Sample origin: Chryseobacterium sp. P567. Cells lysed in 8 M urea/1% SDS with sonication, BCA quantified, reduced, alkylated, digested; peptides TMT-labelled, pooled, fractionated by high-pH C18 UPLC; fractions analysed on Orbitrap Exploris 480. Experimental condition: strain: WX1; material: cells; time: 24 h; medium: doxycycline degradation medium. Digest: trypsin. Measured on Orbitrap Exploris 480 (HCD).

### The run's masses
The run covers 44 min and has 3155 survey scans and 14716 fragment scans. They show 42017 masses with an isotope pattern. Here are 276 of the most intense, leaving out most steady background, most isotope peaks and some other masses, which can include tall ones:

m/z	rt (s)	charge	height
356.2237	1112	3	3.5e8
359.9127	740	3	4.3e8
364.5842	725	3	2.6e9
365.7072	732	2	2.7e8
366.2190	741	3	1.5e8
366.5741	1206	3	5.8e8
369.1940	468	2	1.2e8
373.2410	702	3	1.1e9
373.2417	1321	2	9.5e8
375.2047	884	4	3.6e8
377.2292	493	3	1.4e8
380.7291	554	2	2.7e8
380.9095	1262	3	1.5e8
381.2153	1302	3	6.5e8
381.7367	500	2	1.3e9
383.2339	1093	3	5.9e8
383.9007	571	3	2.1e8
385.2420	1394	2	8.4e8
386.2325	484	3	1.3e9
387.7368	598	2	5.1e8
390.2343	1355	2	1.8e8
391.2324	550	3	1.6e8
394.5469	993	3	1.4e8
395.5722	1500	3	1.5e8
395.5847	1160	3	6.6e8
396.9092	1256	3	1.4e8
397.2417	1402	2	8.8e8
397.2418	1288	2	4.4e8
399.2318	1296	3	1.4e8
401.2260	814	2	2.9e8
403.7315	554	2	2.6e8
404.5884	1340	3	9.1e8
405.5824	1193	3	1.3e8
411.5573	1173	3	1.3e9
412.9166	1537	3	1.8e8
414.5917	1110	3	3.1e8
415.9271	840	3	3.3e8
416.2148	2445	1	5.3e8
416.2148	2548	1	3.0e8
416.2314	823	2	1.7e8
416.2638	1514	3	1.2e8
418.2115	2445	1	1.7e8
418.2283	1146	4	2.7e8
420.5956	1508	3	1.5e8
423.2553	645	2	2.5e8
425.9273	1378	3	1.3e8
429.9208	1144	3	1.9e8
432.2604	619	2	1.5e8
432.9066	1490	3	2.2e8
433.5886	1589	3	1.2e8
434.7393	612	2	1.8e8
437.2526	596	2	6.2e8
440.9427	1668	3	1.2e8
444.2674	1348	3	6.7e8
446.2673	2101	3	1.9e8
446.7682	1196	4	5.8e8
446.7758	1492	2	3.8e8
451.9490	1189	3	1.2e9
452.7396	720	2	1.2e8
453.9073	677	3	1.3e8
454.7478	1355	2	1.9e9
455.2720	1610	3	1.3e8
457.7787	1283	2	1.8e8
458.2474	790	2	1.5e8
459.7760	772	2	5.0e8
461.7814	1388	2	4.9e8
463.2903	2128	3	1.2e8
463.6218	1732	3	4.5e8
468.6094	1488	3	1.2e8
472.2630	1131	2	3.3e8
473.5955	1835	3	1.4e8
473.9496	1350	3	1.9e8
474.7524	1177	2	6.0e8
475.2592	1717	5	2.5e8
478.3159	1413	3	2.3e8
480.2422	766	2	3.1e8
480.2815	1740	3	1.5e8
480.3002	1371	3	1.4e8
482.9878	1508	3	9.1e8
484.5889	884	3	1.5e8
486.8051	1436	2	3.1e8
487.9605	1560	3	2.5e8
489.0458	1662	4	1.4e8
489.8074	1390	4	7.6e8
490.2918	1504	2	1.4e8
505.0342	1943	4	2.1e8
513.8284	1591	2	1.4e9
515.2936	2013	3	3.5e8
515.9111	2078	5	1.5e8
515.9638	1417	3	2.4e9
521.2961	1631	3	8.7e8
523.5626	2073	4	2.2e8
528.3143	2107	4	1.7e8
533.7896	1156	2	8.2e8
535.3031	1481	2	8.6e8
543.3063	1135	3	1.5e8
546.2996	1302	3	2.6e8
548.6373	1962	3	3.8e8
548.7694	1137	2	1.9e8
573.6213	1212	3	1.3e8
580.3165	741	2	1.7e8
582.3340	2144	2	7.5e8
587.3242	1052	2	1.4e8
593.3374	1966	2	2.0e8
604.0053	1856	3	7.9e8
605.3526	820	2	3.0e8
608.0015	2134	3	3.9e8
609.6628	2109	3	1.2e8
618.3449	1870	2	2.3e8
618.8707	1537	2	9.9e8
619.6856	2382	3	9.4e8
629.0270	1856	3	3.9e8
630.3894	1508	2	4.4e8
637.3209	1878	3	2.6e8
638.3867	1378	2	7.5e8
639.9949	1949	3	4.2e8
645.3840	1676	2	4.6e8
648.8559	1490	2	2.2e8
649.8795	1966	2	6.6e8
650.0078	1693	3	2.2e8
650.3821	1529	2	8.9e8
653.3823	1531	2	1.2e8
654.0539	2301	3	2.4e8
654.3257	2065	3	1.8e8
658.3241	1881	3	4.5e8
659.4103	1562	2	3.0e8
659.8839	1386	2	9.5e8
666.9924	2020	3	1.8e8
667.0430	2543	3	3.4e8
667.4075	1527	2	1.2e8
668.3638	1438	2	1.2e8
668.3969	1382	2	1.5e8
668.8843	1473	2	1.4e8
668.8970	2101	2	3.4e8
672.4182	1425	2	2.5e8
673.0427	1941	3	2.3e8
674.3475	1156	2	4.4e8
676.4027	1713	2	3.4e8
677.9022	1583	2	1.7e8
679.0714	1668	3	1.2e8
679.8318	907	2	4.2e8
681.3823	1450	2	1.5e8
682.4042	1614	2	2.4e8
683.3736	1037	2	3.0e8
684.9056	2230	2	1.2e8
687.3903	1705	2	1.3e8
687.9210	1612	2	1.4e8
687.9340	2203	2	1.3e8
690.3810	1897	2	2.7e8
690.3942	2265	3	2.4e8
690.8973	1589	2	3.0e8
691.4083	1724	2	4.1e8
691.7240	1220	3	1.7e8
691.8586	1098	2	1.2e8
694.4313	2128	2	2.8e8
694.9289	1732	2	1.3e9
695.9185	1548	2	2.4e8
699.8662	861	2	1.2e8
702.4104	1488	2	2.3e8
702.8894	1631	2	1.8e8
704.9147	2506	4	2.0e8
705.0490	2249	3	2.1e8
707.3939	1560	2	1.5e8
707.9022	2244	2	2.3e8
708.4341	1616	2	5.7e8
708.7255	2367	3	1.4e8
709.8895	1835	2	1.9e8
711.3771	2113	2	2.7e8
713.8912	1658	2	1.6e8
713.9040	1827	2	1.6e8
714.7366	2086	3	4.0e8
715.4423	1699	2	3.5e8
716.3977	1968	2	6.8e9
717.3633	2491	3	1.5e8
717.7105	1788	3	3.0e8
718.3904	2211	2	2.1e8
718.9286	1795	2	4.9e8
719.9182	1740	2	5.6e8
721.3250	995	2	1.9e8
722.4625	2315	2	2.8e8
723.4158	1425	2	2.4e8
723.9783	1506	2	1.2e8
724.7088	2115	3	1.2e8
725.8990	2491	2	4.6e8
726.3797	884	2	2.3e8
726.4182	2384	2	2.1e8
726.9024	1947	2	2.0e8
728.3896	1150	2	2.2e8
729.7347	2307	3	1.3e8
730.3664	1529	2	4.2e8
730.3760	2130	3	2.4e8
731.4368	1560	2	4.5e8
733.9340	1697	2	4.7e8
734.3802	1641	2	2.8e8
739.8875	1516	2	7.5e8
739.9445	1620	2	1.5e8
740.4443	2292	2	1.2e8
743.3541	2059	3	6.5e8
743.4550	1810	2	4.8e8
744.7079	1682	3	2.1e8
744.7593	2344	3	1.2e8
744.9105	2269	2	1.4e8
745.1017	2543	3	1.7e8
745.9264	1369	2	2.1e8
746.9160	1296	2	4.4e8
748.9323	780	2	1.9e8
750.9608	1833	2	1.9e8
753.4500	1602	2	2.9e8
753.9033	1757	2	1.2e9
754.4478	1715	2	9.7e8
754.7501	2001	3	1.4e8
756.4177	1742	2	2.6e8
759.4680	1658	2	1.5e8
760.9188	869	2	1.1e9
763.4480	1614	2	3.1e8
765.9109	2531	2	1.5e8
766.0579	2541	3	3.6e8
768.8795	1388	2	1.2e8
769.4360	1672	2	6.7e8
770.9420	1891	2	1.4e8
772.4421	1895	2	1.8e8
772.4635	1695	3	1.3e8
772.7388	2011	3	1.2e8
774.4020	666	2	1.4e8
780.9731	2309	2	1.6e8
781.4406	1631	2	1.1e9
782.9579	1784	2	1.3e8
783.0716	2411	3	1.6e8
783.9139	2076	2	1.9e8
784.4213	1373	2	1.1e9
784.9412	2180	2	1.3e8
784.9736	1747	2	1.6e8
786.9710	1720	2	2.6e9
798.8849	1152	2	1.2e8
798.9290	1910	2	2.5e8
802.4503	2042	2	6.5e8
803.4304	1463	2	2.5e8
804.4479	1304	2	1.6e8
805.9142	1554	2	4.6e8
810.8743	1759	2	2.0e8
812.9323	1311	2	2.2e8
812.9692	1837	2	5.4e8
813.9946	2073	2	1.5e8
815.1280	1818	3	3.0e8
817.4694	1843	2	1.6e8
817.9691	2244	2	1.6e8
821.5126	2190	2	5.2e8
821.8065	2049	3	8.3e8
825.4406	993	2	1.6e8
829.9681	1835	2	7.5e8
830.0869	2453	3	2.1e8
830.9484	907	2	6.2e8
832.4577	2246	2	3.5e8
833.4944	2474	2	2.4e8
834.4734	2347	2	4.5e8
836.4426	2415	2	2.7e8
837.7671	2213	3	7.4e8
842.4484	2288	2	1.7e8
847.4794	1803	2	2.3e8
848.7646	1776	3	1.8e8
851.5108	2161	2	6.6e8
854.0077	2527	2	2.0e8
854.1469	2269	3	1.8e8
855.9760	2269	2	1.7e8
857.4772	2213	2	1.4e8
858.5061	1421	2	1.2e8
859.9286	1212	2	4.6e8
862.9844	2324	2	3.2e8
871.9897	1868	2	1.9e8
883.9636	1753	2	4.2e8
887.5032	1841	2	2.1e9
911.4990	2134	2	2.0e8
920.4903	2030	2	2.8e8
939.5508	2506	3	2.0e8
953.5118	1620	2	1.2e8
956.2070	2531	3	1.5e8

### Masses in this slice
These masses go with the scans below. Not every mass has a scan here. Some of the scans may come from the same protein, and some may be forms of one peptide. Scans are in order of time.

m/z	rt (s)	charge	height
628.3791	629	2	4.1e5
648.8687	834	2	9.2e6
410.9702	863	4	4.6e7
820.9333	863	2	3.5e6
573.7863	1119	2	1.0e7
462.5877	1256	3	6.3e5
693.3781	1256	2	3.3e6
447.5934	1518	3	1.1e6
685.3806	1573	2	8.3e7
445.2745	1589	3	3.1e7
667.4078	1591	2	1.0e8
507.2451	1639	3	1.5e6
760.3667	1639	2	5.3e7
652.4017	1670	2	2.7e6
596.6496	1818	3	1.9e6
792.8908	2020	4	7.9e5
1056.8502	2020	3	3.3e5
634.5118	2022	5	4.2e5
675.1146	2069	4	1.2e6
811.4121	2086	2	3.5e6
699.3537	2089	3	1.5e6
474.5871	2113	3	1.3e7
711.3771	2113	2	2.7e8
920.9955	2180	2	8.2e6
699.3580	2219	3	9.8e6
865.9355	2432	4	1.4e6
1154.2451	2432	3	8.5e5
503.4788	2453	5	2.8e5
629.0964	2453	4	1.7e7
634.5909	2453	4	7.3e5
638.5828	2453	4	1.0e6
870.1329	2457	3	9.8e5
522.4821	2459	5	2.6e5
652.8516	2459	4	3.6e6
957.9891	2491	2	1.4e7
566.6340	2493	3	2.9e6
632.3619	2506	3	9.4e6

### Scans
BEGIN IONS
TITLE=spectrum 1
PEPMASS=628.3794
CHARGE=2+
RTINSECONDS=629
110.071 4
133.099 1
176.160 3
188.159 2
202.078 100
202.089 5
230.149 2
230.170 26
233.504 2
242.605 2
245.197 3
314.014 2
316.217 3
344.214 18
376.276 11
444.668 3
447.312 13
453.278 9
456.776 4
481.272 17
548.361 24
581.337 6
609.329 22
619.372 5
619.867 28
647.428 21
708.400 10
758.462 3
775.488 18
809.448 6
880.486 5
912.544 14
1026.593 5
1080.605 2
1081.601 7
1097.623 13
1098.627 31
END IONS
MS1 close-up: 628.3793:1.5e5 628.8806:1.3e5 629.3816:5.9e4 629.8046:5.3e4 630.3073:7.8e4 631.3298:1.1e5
Peaks accounted for: 376.276 [y(1)] | 447.312 [y(2)] | 548.361 [y(3)] | 647.428 [y(4)] | 775.488 [y(5)] | 912.544 [y(6)] | 456.776 [y(6)^2] | 344.214 [b(1)] | 481.272 [b(2)] | 609.329 [b(3)] | 708.400 [b(4)] | 809.448 [b(5)] | 880.486 [b(6)] | 758.462 [y(5)-17] | 316.217 [a(1)] | 453.278 [a(2)] | 581.337 [a(3)] | 619.372 [prec-18^2] | 619.867 [prec-17^2] | 110.071 [imm. H] | 230.170 [intact tag]
Ranking:
  [+229.1629]-NHQVTAK[+229.1629]: 0.99

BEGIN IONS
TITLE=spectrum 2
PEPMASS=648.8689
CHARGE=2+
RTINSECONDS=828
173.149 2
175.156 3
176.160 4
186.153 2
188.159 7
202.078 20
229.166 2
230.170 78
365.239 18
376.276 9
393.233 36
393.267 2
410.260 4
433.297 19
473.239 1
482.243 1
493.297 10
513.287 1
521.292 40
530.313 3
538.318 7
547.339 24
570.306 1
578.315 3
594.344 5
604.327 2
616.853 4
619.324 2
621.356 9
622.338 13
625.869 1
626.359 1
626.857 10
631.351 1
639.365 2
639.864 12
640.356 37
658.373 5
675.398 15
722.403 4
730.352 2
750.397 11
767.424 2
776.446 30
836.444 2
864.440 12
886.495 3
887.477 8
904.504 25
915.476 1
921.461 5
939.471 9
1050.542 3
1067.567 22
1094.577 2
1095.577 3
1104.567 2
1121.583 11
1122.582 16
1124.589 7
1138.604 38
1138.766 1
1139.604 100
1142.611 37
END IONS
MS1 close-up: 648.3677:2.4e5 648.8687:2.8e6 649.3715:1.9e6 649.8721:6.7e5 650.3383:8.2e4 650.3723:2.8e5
Peaks accounted for: 376.276 [y(1)] | 433.297 [y(2)] | 547.339 [y(3)] | 675.398 [y(4)] | 776.446 [y(5)] | 904.504 [y(6)] | 393.233 [b(1)] | 521.292 [b(2)] | 622.338 [b(3)] | 750.397 [b(4)] | 864.440 [b(5)] | 921.461 [b(6)] | 530.313 [y(3)-17] | 658.373 [y(4)-17] | 886.495 [y(6)-18] | 887.477 [y(6)-17] | 604.327 [b(3)-18] | 365.239 [a(1)] | 493.297 [a(2)] | 594.344 [a(3)] | 722.403 [a(4)] | 836.444 [a(5)] | 639.864 [prec-18^2] | 640.356 [prec-17^2] | 230.170 [intact tag]
Ranking:
  [+229.1629]-YQTQNGK[+229.1629]: 0.99

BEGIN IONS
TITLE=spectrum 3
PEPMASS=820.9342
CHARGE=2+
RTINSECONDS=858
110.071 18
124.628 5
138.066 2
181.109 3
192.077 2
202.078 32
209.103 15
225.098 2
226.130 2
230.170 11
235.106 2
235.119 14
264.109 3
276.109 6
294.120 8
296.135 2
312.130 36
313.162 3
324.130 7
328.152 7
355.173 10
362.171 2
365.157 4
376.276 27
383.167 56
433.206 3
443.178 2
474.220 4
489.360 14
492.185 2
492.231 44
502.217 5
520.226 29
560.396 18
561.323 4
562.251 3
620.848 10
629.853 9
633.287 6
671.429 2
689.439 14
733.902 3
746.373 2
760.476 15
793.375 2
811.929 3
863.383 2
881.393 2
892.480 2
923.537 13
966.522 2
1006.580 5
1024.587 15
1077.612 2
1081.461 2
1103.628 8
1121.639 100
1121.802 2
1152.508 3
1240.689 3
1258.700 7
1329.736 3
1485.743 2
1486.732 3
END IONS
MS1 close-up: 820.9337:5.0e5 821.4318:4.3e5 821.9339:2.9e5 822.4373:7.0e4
Peaks accounted for: 376.276 [y(1)] | 489.360 [y(2)] | 560.396 [y(3)] | 689.439 [y(4)] | 760.476 [y(5)] | 923.537 [y(6)] | 1024.587 [y(7)] | 1121.639 [y(8)] | 561.323 [y(8)^2] | 1258.700 [y(9)] | 629.853 [y(9)^2] | 1329.736 [y(10)] | 733.902 [y(11)^2] | 312.130 [b(3)] | 383.167 [b(4)] | 520.226 [b(5)] | 881.393 [b(8)] | 1081.461 [b(10)] | 1152.508 [b(11)] | 671.429 [y(4)-18] | 1006.580 [y(7)-18] | 1103.628 [y(8)-18] | 1240.689 [y(9)-18] | 620.848 [y(9)-18^2] | 294.120 [b(3)-18] | 365.157 [b(4)-18] | 502.217 [b(5)-18] | 863.383 [b(8)-18] | 355.173 [a(4)] | 492.231 [a(5)] | 811.929 [prec-18^2] | 181.109 [internal HA-28] | 209.103 [internal HA] | 225.098 [internal SH] | 235.106 [internal YA] | 235.119 [internal HP] | 296.135 [internal SHA] | 362.171 [internal PTY] | 433.206 [internal PTYA] | 562.251 [internal PTYAE] | 633.287 [internal PTYAEA] | 110.071 [imm. H] | 230.170 [intact tag]
Ranking:
  SSHAHPTYAEAIK[+229.1629]: 0.99

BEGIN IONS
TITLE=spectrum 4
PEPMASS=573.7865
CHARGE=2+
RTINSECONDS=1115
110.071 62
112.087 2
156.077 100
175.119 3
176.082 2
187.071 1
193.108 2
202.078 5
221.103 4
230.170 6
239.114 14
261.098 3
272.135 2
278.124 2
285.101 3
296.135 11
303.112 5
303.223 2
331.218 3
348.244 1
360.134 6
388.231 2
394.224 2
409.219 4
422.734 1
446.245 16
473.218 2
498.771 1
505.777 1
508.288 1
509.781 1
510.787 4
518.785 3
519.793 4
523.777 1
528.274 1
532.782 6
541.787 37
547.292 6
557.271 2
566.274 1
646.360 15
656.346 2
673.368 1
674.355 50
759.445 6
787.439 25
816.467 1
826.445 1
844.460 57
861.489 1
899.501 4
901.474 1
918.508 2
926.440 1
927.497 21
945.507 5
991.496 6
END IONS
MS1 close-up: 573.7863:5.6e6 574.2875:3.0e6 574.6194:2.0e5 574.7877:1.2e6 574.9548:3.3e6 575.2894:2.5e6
Peaks accounted for: 156.077 [y(1)] | 303.112 [y(2)] | 360.134 [y(3)] | 473.218 [y(4)] | 331.218 [b(1)] | 446.245 [b(2)] | 674.355 [b(4)] | 787.439 [b(5)] | 844.460 [b(6)] | 991.496 [b(7)] | 239.114 [y(2)-64] | 285.101 [y(2)-18] | 296.135 [y(3)-64] | 409.219 [y(4)-64] | 508.288 [y(5)-64] | 557.271 [b(3)-18] | 656.346 [b(4)-18] | 826.445 [b(6)-18] | 927.497 [b(7)-64] | 303.223 [a(1)] | 547.292 [a(3)] | 646.360 [a(4)] | 759.445 [a(5)] | 816.467 [a(6)] | 541.787 [prec-64^2] | 110.071 [imm. H] | 230.170 [intact tag]
Ranking:
  [+229.1629]-TDEVLGM[+15.9949]H: 0.99

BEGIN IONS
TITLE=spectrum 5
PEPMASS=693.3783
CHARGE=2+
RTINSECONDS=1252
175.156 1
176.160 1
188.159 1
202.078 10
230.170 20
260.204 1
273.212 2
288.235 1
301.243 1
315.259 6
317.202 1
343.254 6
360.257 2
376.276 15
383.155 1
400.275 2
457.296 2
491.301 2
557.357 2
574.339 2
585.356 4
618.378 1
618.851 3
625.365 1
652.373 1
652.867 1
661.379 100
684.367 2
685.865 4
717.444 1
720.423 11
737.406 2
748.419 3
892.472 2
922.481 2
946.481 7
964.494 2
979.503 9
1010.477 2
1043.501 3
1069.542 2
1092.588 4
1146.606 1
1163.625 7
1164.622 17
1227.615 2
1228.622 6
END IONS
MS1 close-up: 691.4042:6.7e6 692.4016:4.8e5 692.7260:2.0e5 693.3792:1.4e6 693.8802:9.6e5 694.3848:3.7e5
Peaks accounted for: 376.276 [y(1)] | 491.301 [y(2)] | 1043.501 [y(7)] | 343.254 [b(1)] | 400.275 [b(2)] | 457.296 [b(3)] | 585.356 [b(4)] | 748.419 [b(5)] | 1010.477 [b(7)] | 574.339 [y(3)-64] | 737.406 [y(4)-64] | 922.481 [y(6)-64] | 979.503 [y(7)-64] | 946.481 [b(7)-64] | 315.259 [a(1)] | 557.357 [a(4)] | 720.423 [a(5)] | 661.379 [prec-64^2] | 684.367 [prec-18^2] | 230.170 [intact tag]
Ranking:
  [+229.1629]-IGGQYM[+15.9949]DK[+229.1629]: 0.99

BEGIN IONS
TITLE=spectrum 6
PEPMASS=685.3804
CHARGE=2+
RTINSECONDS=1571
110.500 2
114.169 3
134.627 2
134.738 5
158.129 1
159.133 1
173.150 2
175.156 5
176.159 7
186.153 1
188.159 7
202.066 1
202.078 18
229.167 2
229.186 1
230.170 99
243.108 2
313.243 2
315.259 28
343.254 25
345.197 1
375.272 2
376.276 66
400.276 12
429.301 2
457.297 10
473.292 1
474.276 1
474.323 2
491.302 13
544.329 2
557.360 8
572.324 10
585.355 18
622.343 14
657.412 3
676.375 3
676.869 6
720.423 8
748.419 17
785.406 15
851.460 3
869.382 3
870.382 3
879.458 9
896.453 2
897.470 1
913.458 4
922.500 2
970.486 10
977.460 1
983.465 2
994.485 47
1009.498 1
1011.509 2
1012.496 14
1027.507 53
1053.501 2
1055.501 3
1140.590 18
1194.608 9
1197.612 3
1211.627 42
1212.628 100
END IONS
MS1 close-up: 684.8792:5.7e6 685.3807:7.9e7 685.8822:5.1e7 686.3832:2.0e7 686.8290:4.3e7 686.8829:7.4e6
Compared with scan 5, this peptide measures about 16.00 Da lighter. Shared peaks include scan 5's b(1), b(2), b(3), b(4), b(5), y(1) and y(2). Moved by the same mass: that scan's b(7) to 994.485, y(7) to 1027.507.
Peaks accounted for: 376.276 [y(1)] | 491.302 [y(2)] | 622.343 [y(3)] | 785.406 [y(4)] | 913.458 [y(5)] | 970.486 [y(6)] | 1027.507 [y(7)] | 343.254 [b(1)] | 400.276 [b(2)] | 457.297 [b(3)] | 585.355 [b(4)] | 748.419 [b(5)] | 879.458 [b(6)] | 994.485 [b(7)] | 473.292 [y(2)-18] | 474.276 [y(2)-17] | 1009.498 [y(7)-18] | 977.460 [b(7)-17] | 315.259 [a(1)] | 429.301 [a(3)] | 557.360 [a(4)] | 720.423 [a(5)] | 851.460 [a(6)] | 676.375 [prec-18^2] | 676.869 [prec-17^2] | 243.108 [internal GGQ] | 230.170 [intact tag]
Ranking:
  [+229.1629]-IGGQYMDK[+229.1629]: 0.99

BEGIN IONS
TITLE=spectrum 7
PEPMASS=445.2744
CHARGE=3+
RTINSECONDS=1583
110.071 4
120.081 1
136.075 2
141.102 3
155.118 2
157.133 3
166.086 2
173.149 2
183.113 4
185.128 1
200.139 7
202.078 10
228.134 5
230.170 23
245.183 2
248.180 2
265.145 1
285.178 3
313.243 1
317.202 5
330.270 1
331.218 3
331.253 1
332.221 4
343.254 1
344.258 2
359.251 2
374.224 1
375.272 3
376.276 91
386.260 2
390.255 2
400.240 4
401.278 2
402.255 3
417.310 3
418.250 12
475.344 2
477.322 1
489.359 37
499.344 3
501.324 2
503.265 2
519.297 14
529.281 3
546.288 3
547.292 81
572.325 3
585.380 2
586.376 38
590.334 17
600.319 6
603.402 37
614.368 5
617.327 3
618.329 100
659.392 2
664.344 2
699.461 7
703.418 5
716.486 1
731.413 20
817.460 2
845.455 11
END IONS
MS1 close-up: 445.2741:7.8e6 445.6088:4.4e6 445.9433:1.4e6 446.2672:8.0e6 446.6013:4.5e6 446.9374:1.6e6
Peaks accounted for: 376.276 [y(1)] | 489.359 [y(2)] | 245.183 [y(2)^2] | 603.402 [y(3)] | 716.486 [y(4)] | 317.202 [b(1)] | 418.250 [b(2)] | 547.292 [b(3)] | 618.329 [b(4)] | 731.413 [b(5)] | 845.455 [b(6)] | 359.251 [y(1)-17] | 586.376 [y(3)-17] | 699.461 [y(4)-17] | 400.240 [b(2)-18] | 529.281 [b(3)-18] | 600.319 [b(4)-18] | 390.255 [a(2)] | 519.297 [a(3)] | 590.334 [a(4)] | 703.418 [a(5)] | 817.460 [a(6)] | 157.133 [internal AL-28] | 185.128 [internal AL] | 200.139 [internal LN-28] | 228.134 [internal LN] | 230.170 [intact tag]
Ranking:
  [+229.1629]-STEALNLK[+229.1629]: 0.99

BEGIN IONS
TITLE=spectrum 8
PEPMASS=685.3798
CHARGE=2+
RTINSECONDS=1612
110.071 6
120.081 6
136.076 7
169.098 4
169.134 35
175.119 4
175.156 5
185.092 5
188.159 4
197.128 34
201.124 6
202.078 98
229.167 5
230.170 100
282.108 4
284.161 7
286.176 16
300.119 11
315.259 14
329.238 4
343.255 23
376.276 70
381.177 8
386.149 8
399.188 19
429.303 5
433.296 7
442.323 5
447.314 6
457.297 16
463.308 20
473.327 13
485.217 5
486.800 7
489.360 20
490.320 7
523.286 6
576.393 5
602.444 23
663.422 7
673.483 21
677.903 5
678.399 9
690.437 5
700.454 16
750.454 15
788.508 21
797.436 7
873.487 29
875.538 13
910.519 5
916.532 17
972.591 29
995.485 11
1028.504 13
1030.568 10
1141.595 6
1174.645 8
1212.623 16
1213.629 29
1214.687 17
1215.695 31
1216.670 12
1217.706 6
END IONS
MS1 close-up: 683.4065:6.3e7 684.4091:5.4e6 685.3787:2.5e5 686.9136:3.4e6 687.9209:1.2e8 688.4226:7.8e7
Same precursor as scan 6. The peaks in common include that scan's b(1), b(3) and y(1).
Peaks accounted for: 376.276 [y(1)] | 343.255 [b(1)] | 457.297 [b(3)] | 315.259 [a(1)] | 429.303 [a(3)] | 136.076 [imm. Y] | 230.170 [intact tag]
Ranking:
  [+229.1629]-IGGQYMDK[+229.1629]: 0.90

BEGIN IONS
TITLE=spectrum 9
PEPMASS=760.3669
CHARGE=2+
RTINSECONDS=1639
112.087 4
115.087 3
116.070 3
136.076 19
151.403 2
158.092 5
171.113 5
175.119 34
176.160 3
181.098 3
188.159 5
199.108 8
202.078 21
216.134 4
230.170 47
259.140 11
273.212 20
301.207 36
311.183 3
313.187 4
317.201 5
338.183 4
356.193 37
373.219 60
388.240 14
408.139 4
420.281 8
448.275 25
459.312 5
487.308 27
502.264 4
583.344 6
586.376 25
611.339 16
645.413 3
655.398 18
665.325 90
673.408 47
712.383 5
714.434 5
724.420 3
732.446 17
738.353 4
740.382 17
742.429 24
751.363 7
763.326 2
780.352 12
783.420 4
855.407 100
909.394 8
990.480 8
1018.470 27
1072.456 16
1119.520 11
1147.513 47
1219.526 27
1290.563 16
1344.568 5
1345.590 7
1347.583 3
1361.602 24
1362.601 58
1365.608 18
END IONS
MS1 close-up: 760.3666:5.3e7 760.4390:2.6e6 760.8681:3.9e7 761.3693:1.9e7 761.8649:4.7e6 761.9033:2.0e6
Peaks accounted for: 175.119 [y(1)] | 373.219 [y(3)] | 502.264 [y(4)] | 665.325 [y(5)] | 780.352 [y(6)] | 909.394 [y(7)] | 1072.456 [y(8)] | 1219.526 [y(9)] | 301.207 [b(1)] | 448.275 [b(2)] | 611.339 [b(3)] | 740.382 [b(4)] | 855.407 [b(5)] | 1018.470 [b(6)] | 1147.513 [b(7)] | 158.092 [y(1)-17] | 259.140 [y(2)-17] | 356.193 [y(3)-17] | 763.326 [y(6)-17] | 273.212 [a(1)] | 420.281 [a(2)] | 583.344 [a(3)] | 712.383 [a(4)] | 990.480 [a(6)] | 1119.520 [a(7)] | 751.363 [prec-18^2] | 171.113 [internal PT-28] | 181.098 [internal PT-18] | 199.108 [internal PT] | 408.139 [internal YED] | 112.087 [imm. R-17] | 136.076 [imm. Y] | 230.170 [intact tag]
Ranking:
  [+229.1629]-AFYEDYEPTR: 0.99

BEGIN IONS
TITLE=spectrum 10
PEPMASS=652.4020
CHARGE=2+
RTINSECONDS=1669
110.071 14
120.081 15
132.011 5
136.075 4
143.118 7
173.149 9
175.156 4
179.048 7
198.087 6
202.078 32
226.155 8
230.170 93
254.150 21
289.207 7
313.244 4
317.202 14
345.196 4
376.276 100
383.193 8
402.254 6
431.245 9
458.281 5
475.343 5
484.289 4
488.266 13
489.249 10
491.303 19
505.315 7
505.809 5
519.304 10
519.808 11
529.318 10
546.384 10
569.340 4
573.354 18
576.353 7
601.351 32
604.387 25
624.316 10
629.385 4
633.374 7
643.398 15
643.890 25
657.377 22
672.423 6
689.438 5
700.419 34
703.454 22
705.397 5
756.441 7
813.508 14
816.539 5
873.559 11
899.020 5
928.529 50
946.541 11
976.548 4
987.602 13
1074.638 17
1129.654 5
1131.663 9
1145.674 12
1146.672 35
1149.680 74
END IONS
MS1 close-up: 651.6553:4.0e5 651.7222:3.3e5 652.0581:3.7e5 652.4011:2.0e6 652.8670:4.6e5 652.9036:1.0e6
Peaks accounted for: 376.276 [y(1)] | 491.303 [y(2)] | 604.387 [y(3)] | 703.454 [y(4)] | 816.539 [y(5)] | 873.559 [y(6)] | 987.602 [y(7)] | 317.202 [b(1)] | 431.245 [b(2)] | 488.266 [b(3)] | 601.351 [b(4)] | 700.419 [b(5)] | 813.508 [b(6)] | 928.529 [b(7)] | 289.207 [a(1)] | 573.354 [a(4)] | 672.423 [a(5)] | 643.398 [prec-18^2] | 643.890 [prec-17^2] | 230.170 [intact tag]
Ranking:
  [+229.1629]-SNGLVLDK[+229.1629]: 0.99

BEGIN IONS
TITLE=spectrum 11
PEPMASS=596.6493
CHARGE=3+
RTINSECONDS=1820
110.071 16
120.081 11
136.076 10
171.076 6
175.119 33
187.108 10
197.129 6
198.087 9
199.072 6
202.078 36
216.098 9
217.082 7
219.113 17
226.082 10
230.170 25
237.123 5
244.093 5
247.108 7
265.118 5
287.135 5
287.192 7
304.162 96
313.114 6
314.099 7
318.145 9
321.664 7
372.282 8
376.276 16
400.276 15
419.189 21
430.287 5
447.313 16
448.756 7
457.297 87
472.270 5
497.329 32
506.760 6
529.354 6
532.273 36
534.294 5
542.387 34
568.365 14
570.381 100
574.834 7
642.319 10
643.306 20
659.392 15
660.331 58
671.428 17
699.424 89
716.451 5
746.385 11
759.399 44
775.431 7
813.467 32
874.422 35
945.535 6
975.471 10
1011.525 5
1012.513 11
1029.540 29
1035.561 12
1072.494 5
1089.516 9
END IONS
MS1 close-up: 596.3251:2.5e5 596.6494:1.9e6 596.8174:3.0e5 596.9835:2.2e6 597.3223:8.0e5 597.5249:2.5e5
Peaks accounted for: 175.119 [y(1)] | 304.162 [y(2)] | 419.189 [y(3)] | 532.273 [y(4)] | 660.331 [y(5)] | 759.399 [y(6)] | 874.422 [y(7)] | 975.471 [y(8)] | 1089.516 [y(9)] | 287.192 [b(1)] | 400.276 [b(2)] | 457.297 [b(3)] | 570.381 [b(4)] | 699.424 [b(5)] | 813.467 [b(6)] | 1029.540 [b(8)] | 287.135 [y(2)-17] | 642.319 [y(5)-18] | 643.306 [y(5)-17] | 321.664 [y(5)-18^2] | 1072.494 [y(9)-17] | 1011.525 [b(8)-18] | 1012.513 [b(8)-17] | 372.282 [a(2)] | 542.387 [a(4)] | 671.428 [a(5)] | 198.087 [internal NT-18] | 199.072 [internal TD-18] | 216.098 [internal NT] | 217.082 [internal TD] | 226.082 [internal EN-18] | 244.093 [internal EN] | 230.170 [intact tag]
Ranking:
  [+229.1629]-GLGLENTDVQLDER: 0.99

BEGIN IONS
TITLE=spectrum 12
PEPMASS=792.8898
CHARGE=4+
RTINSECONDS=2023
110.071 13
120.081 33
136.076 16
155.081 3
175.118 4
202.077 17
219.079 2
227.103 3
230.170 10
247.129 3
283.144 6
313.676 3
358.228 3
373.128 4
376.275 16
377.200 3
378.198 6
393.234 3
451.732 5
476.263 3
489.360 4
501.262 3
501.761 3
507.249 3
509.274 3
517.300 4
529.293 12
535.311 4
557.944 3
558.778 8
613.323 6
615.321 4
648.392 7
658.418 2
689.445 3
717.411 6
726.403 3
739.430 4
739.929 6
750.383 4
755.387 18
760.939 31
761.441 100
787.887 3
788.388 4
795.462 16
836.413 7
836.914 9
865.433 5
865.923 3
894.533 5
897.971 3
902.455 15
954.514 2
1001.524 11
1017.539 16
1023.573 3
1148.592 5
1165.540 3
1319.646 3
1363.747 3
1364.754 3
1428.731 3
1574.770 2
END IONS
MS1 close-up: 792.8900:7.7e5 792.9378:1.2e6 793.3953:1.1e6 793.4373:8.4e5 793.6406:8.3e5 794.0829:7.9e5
Peaks accounted for: 175.118 [y(1)] | 377.200 [y(3)] | 476.263 [y(4)] | 613.323 [y(5)] | 750.383 [y(6)] | 1017.539 [y(9)] | 509.274 [y(9)^2] | 1319.646 [y(12)] | 1574.770 [y(15)] | 787.887 [y(15)^2] | 836.413 [y(16)^2] | 557.944 [y(16)^3] | 358.228 [b(1)] | 529.293 [b(3)] | 755.387 [b(5)] | 902.455 [b(6)] | 1001.524 [b(7)] | 1148.592 [b(8)] | 788.388 [prec-18^4] | 110.071 [imm. H] | 120.081 [imm. F] | 136.076 [imm. Y] | 230.170 [intact tag] | 836.914 [y(16)^2 isotope]
Ranking:
  [+229.1629]-QGNPEFVFYEGPPSANGMPGIHHVMAR: 0.99

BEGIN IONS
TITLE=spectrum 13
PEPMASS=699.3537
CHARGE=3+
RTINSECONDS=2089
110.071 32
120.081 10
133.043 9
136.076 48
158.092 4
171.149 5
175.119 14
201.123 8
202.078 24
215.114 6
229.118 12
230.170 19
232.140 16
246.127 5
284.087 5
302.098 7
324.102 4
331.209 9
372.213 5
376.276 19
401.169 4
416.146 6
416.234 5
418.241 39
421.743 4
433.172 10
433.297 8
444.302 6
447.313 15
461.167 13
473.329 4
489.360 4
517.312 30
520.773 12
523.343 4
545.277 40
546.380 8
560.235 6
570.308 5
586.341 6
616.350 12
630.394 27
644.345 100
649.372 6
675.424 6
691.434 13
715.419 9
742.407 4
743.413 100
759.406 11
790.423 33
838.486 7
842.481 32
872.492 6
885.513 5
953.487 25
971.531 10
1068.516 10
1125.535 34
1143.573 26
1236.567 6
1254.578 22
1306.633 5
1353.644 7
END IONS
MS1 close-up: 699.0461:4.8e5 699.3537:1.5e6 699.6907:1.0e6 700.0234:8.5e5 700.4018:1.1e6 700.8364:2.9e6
Peaks accounted for: 175.119 [y(1)] | 232.140 [y(2)] | 331.209 [y(3)] | 418.241 [y(4)] | 517.312 [y(5)] | 630.394 [y(6)] | 790.423 [y(7)] | 953.487 [y(8)] | 1068.516 [y(9)] | 1125.535 [y(10)] | 1254.578 [y(11)] | 1353.644 [y(12)] | 416.234 [b(2)] | 545.277 [b(3)] | 644.345 [b(4)] | 743.413 [b(5)] | 842.481 [b(6)] | 971.531 [b(7)] | 1143.573 [b(9)] | 1306.633 [b(10)] | 158.092 [y(1)-17] | 215.114 [y(2)-17] | 1236.567 [y(11)-18] | 616.350 [a(4)] | 715.419 [a(5)] | 201.123 [internal EV-28] | 229.118 [internal EV] | 284.087 [internal EGD-18] | 302.098 [internal EGD] | 324.102 [internal YC[+57.0215]] | 401.169 [internal VEGD] | 133.043 [imm. C(cam)] | 136.076 [imm. Y] | 230.170 [intact tag]
Ranking:
  [+229.1629]-GEEVVVEGDYC[+57.0215]LVSVGR: 0.99

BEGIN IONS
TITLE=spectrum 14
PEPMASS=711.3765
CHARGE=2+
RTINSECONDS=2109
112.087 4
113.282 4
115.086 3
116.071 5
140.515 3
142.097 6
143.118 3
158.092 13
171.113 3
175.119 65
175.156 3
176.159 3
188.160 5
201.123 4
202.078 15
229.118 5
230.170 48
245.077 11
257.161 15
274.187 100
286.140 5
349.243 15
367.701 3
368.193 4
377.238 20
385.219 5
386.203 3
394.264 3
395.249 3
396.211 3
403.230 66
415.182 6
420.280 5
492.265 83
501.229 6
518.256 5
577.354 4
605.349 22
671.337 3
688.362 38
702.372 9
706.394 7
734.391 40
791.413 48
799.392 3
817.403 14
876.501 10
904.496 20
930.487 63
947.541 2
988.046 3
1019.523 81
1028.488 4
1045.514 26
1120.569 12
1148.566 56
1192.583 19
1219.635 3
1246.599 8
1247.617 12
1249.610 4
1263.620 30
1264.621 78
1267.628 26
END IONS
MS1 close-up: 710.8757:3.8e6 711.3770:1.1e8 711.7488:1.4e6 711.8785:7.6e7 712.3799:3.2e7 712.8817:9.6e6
Peaks accounted for: 175.119 [y(1)] | 274.187 [y(2)] | 403.230 [y(3)] | 518.256 [y(4)] | 688.362 [y(6)] | 817.403 [y(7)] | 930.487 [y(8)] | 1045.514 [y(9)] | 377.238 [b(1)] | 492.265 [b(2)] | 605.349 [b(3)] | 734.391 [b(4)] | 791.413 [b(5)] | 904.496 [b(6)] | 1019.523 [b(7)] | 1148.566 [b(8)] | 158.092 [y(1)-17] | 257.161 [y(2)-17] | 385.219 [y(3)-18] | 386.203 [y(3)-17] | 501.229 [y(4)-17] | 671.337 [y(6)-17] | 799.392 [y(7)-18] | 1028.488 [y(9)-17] | 349.243 [a(1)] | 577.354 [a(3)] | 706.394 [a(4)] | 876.501 [a(6)] | 1120.569 [a(8)] | 702.372 [prec-18^2] | 143.118 [internal GI-28] | 171.113 [internal GI] | 201.123 [internal DI-28] | 229.118 [internal DI] | 245.077 [internal DE] | 286.140 [internal GID] | 415.182 [internal DIEG] | 112.087 [imm. R-17] | 230.170 [intact tag]
Ranking:
  [+229.1629]-FDIEGIDEVR: 0.99

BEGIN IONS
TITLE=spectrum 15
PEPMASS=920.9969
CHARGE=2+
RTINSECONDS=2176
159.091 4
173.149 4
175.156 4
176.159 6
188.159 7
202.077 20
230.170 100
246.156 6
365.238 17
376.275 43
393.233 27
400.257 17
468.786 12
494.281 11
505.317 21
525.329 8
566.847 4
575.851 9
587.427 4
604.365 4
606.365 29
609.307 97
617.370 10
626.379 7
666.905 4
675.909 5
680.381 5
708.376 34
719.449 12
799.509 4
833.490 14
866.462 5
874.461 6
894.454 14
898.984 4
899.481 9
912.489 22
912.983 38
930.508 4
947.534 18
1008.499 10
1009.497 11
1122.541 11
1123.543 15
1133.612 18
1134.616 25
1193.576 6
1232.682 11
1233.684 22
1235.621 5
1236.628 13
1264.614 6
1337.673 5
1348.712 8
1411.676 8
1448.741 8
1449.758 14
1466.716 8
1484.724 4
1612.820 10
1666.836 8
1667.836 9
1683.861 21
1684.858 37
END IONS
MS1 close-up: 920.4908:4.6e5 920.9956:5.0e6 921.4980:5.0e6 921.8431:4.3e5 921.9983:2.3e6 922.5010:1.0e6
Peaks accounted for: 376.275 [y(1)] | 505.317 [y(2)] | 606.365 [y(3)] | 719.449 [y(4)] | 833.490 [y(5)] | 947.534 [y(6)] | 1133.612 [y(7)] | 1232.682 [y(8)] | 393.233 [b(1)] | 494.281 [b(2)] | 609.307 [b(3)] | 708.376 [b(4)] | 894.454 [b(5)] | 1008.499 [b(6)] | 1122.541 [b(7)] | 1235.621 [b(8)] | 930.508 [y(6)-17] | 365.238 [a(1)] | 680.381 [a(4)] | 866.462 [a(5)] | 912.489 [prec-17^2] | 159.091 [imm. W] | 230.170 [intact tag] | 912.983 [prec-17^2 isotope] | 1009.497 [b(6) isotope] | 1134.616 [y(7) isotope]
Ranking:
  [+229.1629]-YTDVWNNLTEK[+229.1629]: 0.99

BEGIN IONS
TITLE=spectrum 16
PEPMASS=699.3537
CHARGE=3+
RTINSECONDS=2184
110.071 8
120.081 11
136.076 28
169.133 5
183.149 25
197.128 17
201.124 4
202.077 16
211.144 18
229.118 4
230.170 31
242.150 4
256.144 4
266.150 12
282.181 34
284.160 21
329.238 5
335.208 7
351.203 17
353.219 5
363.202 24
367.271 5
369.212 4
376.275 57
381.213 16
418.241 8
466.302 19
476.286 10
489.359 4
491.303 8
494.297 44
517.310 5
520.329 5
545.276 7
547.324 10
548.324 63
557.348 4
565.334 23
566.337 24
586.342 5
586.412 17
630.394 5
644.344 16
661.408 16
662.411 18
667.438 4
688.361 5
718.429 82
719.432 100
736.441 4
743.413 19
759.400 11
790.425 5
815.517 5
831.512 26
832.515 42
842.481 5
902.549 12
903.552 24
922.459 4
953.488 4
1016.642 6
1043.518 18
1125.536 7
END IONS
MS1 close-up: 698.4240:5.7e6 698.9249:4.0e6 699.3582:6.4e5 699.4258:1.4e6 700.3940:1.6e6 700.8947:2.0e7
The same precursor as scan 13, but 2 min later. The peaks in common include scan 13's b(5), b(6), y(4), y(5), y(6), y(7), y(8) and y(10).
Peaks accounted for: 418.241 [y(4)] | 517.310 [y(5)] | 630.394 [y(6)] | 790.425 [y(7)] | 953.488 [y(8)] | 1125.536 [y(10)] | 545.276 [b(3)] | 644.344 [b(4)] | 743.413 [b(5)] | 842.481 [b(6)] | 136.076 [imm. Y] | 230.170 [intact tag]
Ranking:
  [+229.1629]-GEEVVVEGDYC[+57.0215]LVSVGR: 0.90

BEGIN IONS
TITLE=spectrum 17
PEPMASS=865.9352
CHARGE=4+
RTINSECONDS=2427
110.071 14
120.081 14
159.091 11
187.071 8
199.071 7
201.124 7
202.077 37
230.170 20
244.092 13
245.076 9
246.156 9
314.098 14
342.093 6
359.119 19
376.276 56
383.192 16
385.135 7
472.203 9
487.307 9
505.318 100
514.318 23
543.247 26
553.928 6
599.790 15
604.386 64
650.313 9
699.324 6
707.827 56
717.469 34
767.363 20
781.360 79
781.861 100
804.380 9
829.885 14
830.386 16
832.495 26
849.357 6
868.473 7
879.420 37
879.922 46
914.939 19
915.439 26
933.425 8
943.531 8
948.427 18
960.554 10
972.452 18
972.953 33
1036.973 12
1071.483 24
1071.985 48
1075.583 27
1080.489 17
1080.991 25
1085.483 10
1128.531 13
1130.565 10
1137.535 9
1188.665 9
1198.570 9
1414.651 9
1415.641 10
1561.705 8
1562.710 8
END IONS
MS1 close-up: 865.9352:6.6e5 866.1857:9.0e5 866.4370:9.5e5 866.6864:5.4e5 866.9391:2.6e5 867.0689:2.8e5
Peaks accounted for: 376.276 [y(1)] | 505.318 [y(2)] | 604.386 [y(3)] | 717.469 [y(4)] | 832.495 [y(5)] | 960.554 [y(6)] | 1075.583 [y(7)] | 1188.665 [y(8)] | 849.357 [b(5)] | 948.427 [b(6)] | 1085.483 [b(7)] | 543.247 [b(7)^2] | 1198.570 [b(8)] | 599.790 [b(8)^2] | 650.313 [b(9)^2] | 1414.651 [b(10)] | 707.827 [b(10)^2] | 1561.705 [b(11)] | 781.360 [b(11)^2] | 829.885 [b(12)^2] | 879.420 [b(13)^2] | 914.939 [b(14)^2] | 972.452 [b(15)^2] | 1036.973 [b(16)^2] | 1080.489 [b(17)^2] | 487.307 [y(2)-18] | 943.531 [y(6)-17] | 1071.483 [b(17)-18^2] | 1071.985 [b(17)-17^2] | 187.071 [internal AD] | 201.124 [internal SL] | 244.092 [internal DQ] | 245.076 [internal DE] | 359.119 [internal DQD] | 383.192 [internal PVAD] | 472.203 [internal IDQD] | 110.071 [imm. H] | 120.081 [imm. F] | 230.170 [intact tag] | 781.861 [b(11)^2 isotope] | 830.386 [b(12)^2 isotope] | 879.922 [b(13)^2 isotope] | 915.439 [b(14)^2 isotope] | 972.953 [b(15)^2 isotope] | 1080.991 [b(17)^2 isotope] | 1562.710 [b(11) isotope]
Ranking:
  [+229.1629]-ENC[+57.0215]ESVHLTDFPVADESLIDQDLVEK[+229.1629]: 0.99

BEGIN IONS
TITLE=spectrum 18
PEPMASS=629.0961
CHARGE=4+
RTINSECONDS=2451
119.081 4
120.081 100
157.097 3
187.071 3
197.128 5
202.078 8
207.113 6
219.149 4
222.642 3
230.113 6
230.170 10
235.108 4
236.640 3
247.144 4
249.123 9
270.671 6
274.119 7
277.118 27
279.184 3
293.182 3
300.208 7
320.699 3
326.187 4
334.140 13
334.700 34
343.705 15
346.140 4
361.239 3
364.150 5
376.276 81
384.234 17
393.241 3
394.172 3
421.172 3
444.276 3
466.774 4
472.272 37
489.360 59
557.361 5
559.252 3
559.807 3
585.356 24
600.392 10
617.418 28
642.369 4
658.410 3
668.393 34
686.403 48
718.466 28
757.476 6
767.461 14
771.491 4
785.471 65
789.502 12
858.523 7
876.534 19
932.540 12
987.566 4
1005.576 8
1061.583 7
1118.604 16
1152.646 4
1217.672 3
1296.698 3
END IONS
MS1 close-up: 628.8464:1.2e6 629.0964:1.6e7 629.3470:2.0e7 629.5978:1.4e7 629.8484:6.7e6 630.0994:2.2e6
Peaks accounted for: 376.276 [y(1)] | 489.360 [y(2)] | 617.418 [y(3)] | 718.466 [y(4)] | 789.502 [y(5)] | 876.534 [y(6)] | 1005.576 [y(7)] | 1152.646 [y(8)] | 1296.698 [y(10)] | 472.272 [b(2)] | 585.356 [b(3)] | 686.403 [b(4)] | 785.471 [b(5)] | 932.540 [b(6)] | 1061.583 [b(7)] | 1118.604 [b(8)] | 1217.672 [b(9)] | 600.392 [y(3)-17] | 771.491 [y(5)-18] | 858.523 [y(6)-18] | 987.566 [y(7)-18] | 668.393 [b(4)-18] | 767.461 [b(5)-18] | 444.276 [a(2)] | 557.361 [a(3)] | 658.410 [a(4)] | 757.476 [a(5)] | 157.097 [internal GV] | 187.071 [internal EG] | 207.113 [internal SF-28] | 219.149 [internal VF-28] | 230.113 [internal TQ] | 235.108 [internal SF] | 247.144 [internal VF] | 249.123 [internal FE-28] | 277.118 [internal FE] | 334.140 [internal FEG] | 346.140 [internal SFE-18] | 364.150 [internal SFE] | 421.172 [internal GSFE] | 120.081 [imm. F] | 230.170 [intact tag]
Ranking:
  [+229.1629]-NQITVFEGVGSFESATQIK[+229.1629]: 0.99

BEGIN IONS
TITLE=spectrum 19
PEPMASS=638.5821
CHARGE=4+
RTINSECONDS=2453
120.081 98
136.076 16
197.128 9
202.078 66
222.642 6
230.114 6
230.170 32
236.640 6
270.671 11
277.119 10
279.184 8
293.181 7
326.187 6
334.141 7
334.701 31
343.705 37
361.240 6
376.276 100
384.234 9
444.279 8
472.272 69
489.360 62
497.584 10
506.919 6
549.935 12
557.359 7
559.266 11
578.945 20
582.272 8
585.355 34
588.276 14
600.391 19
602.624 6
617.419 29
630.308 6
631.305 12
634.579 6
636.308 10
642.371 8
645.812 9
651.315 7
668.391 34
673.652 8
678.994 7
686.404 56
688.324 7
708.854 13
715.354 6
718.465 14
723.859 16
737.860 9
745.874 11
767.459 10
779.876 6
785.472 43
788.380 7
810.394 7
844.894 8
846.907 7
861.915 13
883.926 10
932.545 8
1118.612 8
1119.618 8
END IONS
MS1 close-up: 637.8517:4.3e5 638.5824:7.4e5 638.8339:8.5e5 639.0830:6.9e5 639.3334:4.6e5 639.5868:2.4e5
Against scan 18, this peptide measures about 37.94 Da heavier. Shared peaks include scan 18's b(4), b(5), b(6), b(8), y(1), y(2), y(3) and y(4).
Peaks accounted for: 376.276 [y(1)] | 489.360 [y(2)] | 617.419 [y(3)] | 718.465 [y(4)] | 745.874 [y(12)^2] | 810.394 [y(13)^2] | 883.926 [y(14)^2] | 472.272 [b(2)] | 585.355 [b(3)] | 686.404 [b(4)] | 785.472 [b(5)] | 932.545 [b(6)] | 1118.612 [b(8)] | 600.391 [y(3)-17] | 630.308 [y(9)-18^2] | 708.854 [y(11)-17^2] | 668.391 [b(4)-18] | 767.459 [b(5)-18] | 444.279 [a(2)] | 557.359 [a(3)] | 230.114 [internal TQ] | 277.119 [internal FE] | 334.141 [internal FEG] | 120.081 [imm. F] | 230.170 [intact tag] | 1119.618 [b(8) isotope]
Ranking:
  [+229.1629]-NQITVFEGVGSFESATQIK[+229.1629] with a calcium ion in place of two protons (+37.947 Da) (unlocalised): 0.90

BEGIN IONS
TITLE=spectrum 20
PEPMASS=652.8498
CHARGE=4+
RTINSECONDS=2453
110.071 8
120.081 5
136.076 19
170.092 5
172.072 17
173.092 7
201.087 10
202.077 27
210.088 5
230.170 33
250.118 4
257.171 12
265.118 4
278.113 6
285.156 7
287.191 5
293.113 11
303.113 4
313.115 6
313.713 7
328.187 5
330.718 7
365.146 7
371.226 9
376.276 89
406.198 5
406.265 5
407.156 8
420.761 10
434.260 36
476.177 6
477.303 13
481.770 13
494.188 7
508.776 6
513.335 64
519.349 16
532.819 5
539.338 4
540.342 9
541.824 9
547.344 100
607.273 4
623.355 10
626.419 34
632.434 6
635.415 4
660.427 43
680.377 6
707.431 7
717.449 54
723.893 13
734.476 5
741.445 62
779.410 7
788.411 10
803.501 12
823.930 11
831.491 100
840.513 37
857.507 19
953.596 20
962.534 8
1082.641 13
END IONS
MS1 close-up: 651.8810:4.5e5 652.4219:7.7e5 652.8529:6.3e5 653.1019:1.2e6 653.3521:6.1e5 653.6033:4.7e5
Peaks accounted for: 376.276 [y(1)] | 513.335 [y(2)] | 257.171 [y(2)^2] | 626.419 [y(3)] | 313.713 [y(3)^2] | 741.445 [y(4)] | 371.226 [y(4)^2] | 840.513 [y(5)] | 420.761 [y(5)^2] | 953.596 [y(6)] | 477.303 [y(6)^2] | 1082.641 [y(7)] | 541.824 [y(7)^2] | 623.355 [y(8)^2] | 680.377 [y(9)^2] | 723.893 [y(10)^2] | 788.411 [y(11)^2] | 823.930 [y(12)^2] | 287.191 [b(1)] | 434.260 [b(2)] | 547.344 [b(3)] | 660.427 [b(4)] | 717.449 [b(5)] | 831.491 [b(6)] | 962.534 [b(7)] | 532.819 [y(7)-18^2] | 779.410 [y(11)-18^2] | 406.265 [a(2)] | 519.349 [a(3)] | 632.434 [a(4)] | 803.501 [a(6)] | 172.072 [internal GN] | 173.092 [internal AE-28] | 201.087 [internal AE] | 250.118 [internal NY-28] | 265.118 [internal YE-28] | 278.113 [internal NY] | 285.156 [internal IGN] | 293.113 [internal YE] | 303.113 [internal GNM] | 328.187 [internal LVD] | 365.146 [internal SNY] | 406.198 [internal YEL] | 407.156 [internal NYE] | 494.188 [internal ESNY] | 110.071 [imm. H] | 120.081 [imm. F] | 136.076 [imm. Y] | 230.170 [intact tag]
Ranking:
  [+229.1629]-GFIIGNMAESNYELVDLHK[+229.1629]: 0.99

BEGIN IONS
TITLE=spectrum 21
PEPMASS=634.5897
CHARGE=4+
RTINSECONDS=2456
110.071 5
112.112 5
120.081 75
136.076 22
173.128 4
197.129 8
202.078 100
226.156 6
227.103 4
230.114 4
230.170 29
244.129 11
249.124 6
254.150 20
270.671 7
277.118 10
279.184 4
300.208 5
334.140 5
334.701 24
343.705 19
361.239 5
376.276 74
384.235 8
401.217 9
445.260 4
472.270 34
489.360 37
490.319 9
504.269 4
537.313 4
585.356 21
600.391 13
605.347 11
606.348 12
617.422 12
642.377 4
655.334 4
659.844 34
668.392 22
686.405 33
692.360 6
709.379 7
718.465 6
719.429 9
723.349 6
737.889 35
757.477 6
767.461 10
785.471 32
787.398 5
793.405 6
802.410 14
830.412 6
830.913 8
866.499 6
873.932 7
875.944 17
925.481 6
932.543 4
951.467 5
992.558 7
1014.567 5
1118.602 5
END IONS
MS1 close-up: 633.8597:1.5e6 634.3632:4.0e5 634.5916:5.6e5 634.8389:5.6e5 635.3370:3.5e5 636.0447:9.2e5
Compared with scan 18, the neutral mass is about 21.97 Da heavier. Shared peaks include scan 18's b(4), b(5), b(6), b(8), y(1), y(2), y(3) and y(4).
Peaks accounted for: 376.276 [y(1)] | 489.360 [y(2)] | 617.422 [y(3)] | 718.465 [y(4)] | 659.844 [y(10)^2] | 709.379 [y(11)^2] | 737.889 [y(12)^2] | 802.410 [y(13)^2] | 875.944 [y(14)^2] | 925.481 [y(15)^2] | 472.270 [b(2)] | 585.356 [b(3)] | 686.405 [b(4)] | 785.471 [b(5)] | 932.543 [b(6)] | 1118.602 [b(8)] | 600.391 [y(3)-17] | 793.405 [y(13)-18^2] | 668.392 [b(4)-18] | 767.461 [b(5)-18] | 757.477 [a(5)] | 230.114 [internal TQ] | 244.129 [internal VGS] | 249.124 [internal FE-28] | 277.118 [internal FE] | 334.140 [internal FEG] | 120.081 [imm. F] | 230.170 [intact tag]
Ranking:
  [+229.1629]-NQITVFEGVGSFESATQIK[+229.1629] plus a sodium ion in place of a proton (+21.982 Da), site not determined: 0.90

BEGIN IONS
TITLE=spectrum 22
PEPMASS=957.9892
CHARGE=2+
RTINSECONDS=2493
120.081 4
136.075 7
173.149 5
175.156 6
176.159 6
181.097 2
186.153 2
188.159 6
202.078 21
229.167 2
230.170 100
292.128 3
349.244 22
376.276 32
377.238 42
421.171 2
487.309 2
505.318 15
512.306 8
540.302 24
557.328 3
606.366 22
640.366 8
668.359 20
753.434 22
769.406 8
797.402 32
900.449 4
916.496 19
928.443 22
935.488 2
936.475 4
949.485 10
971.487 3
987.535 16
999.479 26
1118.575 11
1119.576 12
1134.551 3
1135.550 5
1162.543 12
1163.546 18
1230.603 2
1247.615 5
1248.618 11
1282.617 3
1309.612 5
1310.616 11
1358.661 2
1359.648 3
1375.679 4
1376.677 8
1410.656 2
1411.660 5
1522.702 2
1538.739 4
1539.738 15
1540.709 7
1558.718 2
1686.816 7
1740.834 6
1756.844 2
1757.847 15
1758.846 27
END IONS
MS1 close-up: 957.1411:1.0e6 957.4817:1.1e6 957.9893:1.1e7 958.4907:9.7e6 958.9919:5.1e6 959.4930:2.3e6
Peaks accounted for: 376.276 [y(1)] | 505.318 [y(2)] | 606.366 [y(3)] | 753.434 [y(4)] | 916.496 [y(5)] | 987.535 [y(6)] | 1118.575 [y(7)] | 1247.615 [y(8)] | 1375.679 [y(9)] | 1538.739 [y(10)] | 377.238 [b(1)] | 540.302 [b(2)] | 668.359 [b(3)] | 797.402 [b(4)] | 928.443 [b(5)] | 999.479 [b(6)] | 1162.543 [b(7)] | 1309.612 [b(8)] | 1410.656 [b(9)] | 487.309 [y(2)-18] | 1358.661 [y(9)-17] | 349.244 [a(1)] | 512.306 [a(2)] | 640.366 [a(3)] | 769.406 [a(4)] | 900.449 [a(5)] | 971.487 [a(6)] | 1134.551 [a(7)] | 292.128 [internal YQ] | 421.171 [internal YQE] | 120.081 [imm. F] | 136.075 [imm. Y] | 230.170 [intact tag] | 1119.576 [y(7) isotope]
Ranking:
  [+229.1629]-FYQEMAYFTEK[+229.1629]: 0.99

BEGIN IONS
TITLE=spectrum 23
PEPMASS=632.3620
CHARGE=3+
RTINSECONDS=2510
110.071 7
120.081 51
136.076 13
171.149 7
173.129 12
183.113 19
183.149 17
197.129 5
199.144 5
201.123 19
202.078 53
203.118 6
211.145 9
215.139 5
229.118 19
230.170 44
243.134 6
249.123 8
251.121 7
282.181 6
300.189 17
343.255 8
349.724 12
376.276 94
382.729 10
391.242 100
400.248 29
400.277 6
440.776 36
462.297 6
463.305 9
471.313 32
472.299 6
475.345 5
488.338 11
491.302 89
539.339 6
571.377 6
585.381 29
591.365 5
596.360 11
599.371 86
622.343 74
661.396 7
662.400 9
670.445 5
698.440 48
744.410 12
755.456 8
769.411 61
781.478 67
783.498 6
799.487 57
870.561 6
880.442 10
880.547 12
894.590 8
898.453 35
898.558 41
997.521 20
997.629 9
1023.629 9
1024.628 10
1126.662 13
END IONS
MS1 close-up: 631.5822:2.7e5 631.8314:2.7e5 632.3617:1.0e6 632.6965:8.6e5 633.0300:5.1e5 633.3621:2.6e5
Peaks accounted for: 376.276 [y(1)] | 491.302 [y(2)] | 622.343 [y(3)] | 769.411 [y(4)] | 898.453 [y(5)] | 997.521 [y(6)] | 343.255 [b(1)] | 400.277 [b(2)] | 471.313 [b(3)] | 599.371 [b(4)] | 698.440 [b(5)] | 799.487 [b(6)] | 898.558 [b(7)] | 997.629 [b(8)] | 1126.662 [b(9)] | 880.442 [y(5)-18] | 781.478 [b(6)-18] | 880.547 [b(7)-18] | 571.377 [a(4)] | 670.445 [a(5)] | 870.561 [a(7)] | 171.149 [internal VV-28] | 173.129 [internal VT-28] | 183.113 [internal VT-18] | 199.144 [internal VV] | 201.123 [internal VT] | 229.118 [internal VE] | 282.181 [internal VTV-18] | 300.189 [internal VTV] | 120.081 [imm. F] | 230.170 [intact tag]
Ranking:
  [+229.1629]-LGAQVTVVEFMDK[+229.1629]: 0.99

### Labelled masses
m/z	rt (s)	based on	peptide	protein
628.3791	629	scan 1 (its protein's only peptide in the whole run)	[+229.1629]-NHQVTAK[+229.1629]	Carboxypeptidase Q (A0A411DT83) (rests on one peptide)
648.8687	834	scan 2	[+229.1629]-YQTQNGK[+229.1629]	ileS
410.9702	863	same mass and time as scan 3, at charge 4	SSHAHPTYAEAIK[+229.1629]	lpdA
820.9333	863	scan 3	SSHAHPTYAEAIK[+229.1629]	lpdA
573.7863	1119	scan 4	[+229.1629]-TDEVLGM[+15.9949]H	lpdA
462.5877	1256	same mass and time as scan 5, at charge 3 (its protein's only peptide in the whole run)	[+229.1629]-IGGQYM[+15.9949]DK[+229.1629]	Gfo/Idh/MocA family oxidoreductase (A0A411DJQ0) (rests on one peptide)
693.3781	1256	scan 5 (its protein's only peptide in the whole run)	[+229.1629]-IGGQYM[+15.9949]DK[+229.1629]	Gfo/Idh/MocA family oxidoreductase (A0A411DJQ0) (rests on one peptide)
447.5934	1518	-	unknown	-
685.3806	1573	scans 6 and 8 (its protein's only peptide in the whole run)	[+229.1629]-IGGQYMDK[+229.1629]	Gfo/Idh/MocA family oxidoreductase (A0A411DJQ0) (rests on one peptide)
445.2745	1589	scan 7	[+229.1629]-STEALNLK[+229.1629]	lpdA
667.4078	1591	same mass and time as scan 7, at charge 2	[+229.1629]-STEALNLK[+229.1629]	lpdA
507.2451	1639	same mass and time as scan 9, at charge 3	[+229.1629]-AFYEDYEPTR	ileS
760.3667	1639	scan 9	[+229.1629]-AFYEDYEPTR	ileS
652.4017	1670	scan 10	[+229.1629]-SNGLVLDK[+229.1629]	ileS
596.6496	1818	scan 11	[+229.1629]-GLGLENTDVQLDER	a variant or close relative of lpdA
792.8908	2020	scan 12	[+229.1629]-QGNPEFVFYEGPPSANGMPGIHHVMAR	ileS
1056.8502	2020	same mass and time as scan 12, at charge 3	[+229.1629]-QGNPEFVFYEGPPSANGMPGIHHVMAR	ileS
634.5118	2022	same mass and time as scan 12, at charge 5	[+229.1629]-QGNPEFVFYEGPPSANGMPGIHHVMAR	ileS
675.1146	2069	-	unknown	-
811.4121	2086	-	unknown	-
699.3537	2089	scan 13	[+229.1629]-GEEVVVEGDYC[+57.0215]LVSVGR	lpdA
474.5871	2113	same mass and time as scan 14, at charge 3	[+229.1629]-FDIEGIDEVR	ileS
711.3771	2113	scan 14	[+229.1629]-FDIEGIDEVR	ileS
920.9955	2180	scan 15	[+229.1629]-YTDVWNNLTEK[+229.1629]	ileS
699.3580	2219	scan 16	[+229.1629]-GEEVVVEGDYC[+57.0215]LVSVGR	lpdA
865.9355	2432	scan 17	[+229.1629]-ENC[+57.0215]ESVHLTDFPVADESLIDQDLVEK[+229.1629]	a variant or close relative of ileS
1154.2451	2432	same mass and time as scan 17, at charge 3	[+229.1629]-ENC[+57.0215]ESVHLTDFPVADESLIDQDLVEK[+229.1629]	a variant or close relative of ileS
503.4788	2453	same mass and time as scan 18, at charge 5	[+229.1629]-NQITVFEGVGSFESATQIK[+229.1629]	lpdA
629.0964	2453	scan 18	[+229.1629]-NQITVFEGVGSFESATQIK[+229.1629]	lpdA
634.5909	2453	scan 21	[+229.1629]-NQITVFEGVGSFESATQIK[+229.1629] and a sodium ion in place of a proton (+21.982 Da), position not fixed by the fragments	lpdA
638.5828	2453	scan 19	[+229.1629]-NQITVFEGVGSFESATQIK[+229.1629] and a calcium ion in place of two protons (+37.947 Da), position not fixed by the fragments	lpdA
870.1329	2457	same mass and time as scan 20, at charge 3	[+229.1629]-GFIIGNMAESNYELVDLHK[+229.1629]	ileS
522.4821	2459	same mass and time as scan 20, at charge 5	[+229.1629]-GFIIGNMAESNYELVDLHK[+229.1629]	ileS
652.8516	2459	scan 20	[+229.1629]-GFIIGNMAESNYELVDLHK[+229.1629]	ileS
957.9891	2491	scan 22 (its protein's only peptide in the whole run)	[+229.1629]-FYQEMAYFTEK[+229.1629]	YicC family protein (A0A411DK90) (rests on one peptide)
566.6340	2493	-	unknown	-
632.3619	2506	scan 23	[+229.1629]-LGAQVTVVEFMDK[+229.1629]	lpdA

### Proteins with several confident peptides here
- Scans 2, 9, 10, 12, 14, 15, 17 and 20: 8 peptides of Isoleucine--tRNA ligase (ileS, A0A411DNW4, Chryseobacterium indologenes) or of its close relatives.
- Scans 3, 4, 7, 11, 13, 16, 18, 19, 21 and 23: 7 peptides of Dihydrolipoyl dehydrogenase (lpdA, A0A411DQB5, Chryseobacterium indologenes) or of its close relatives.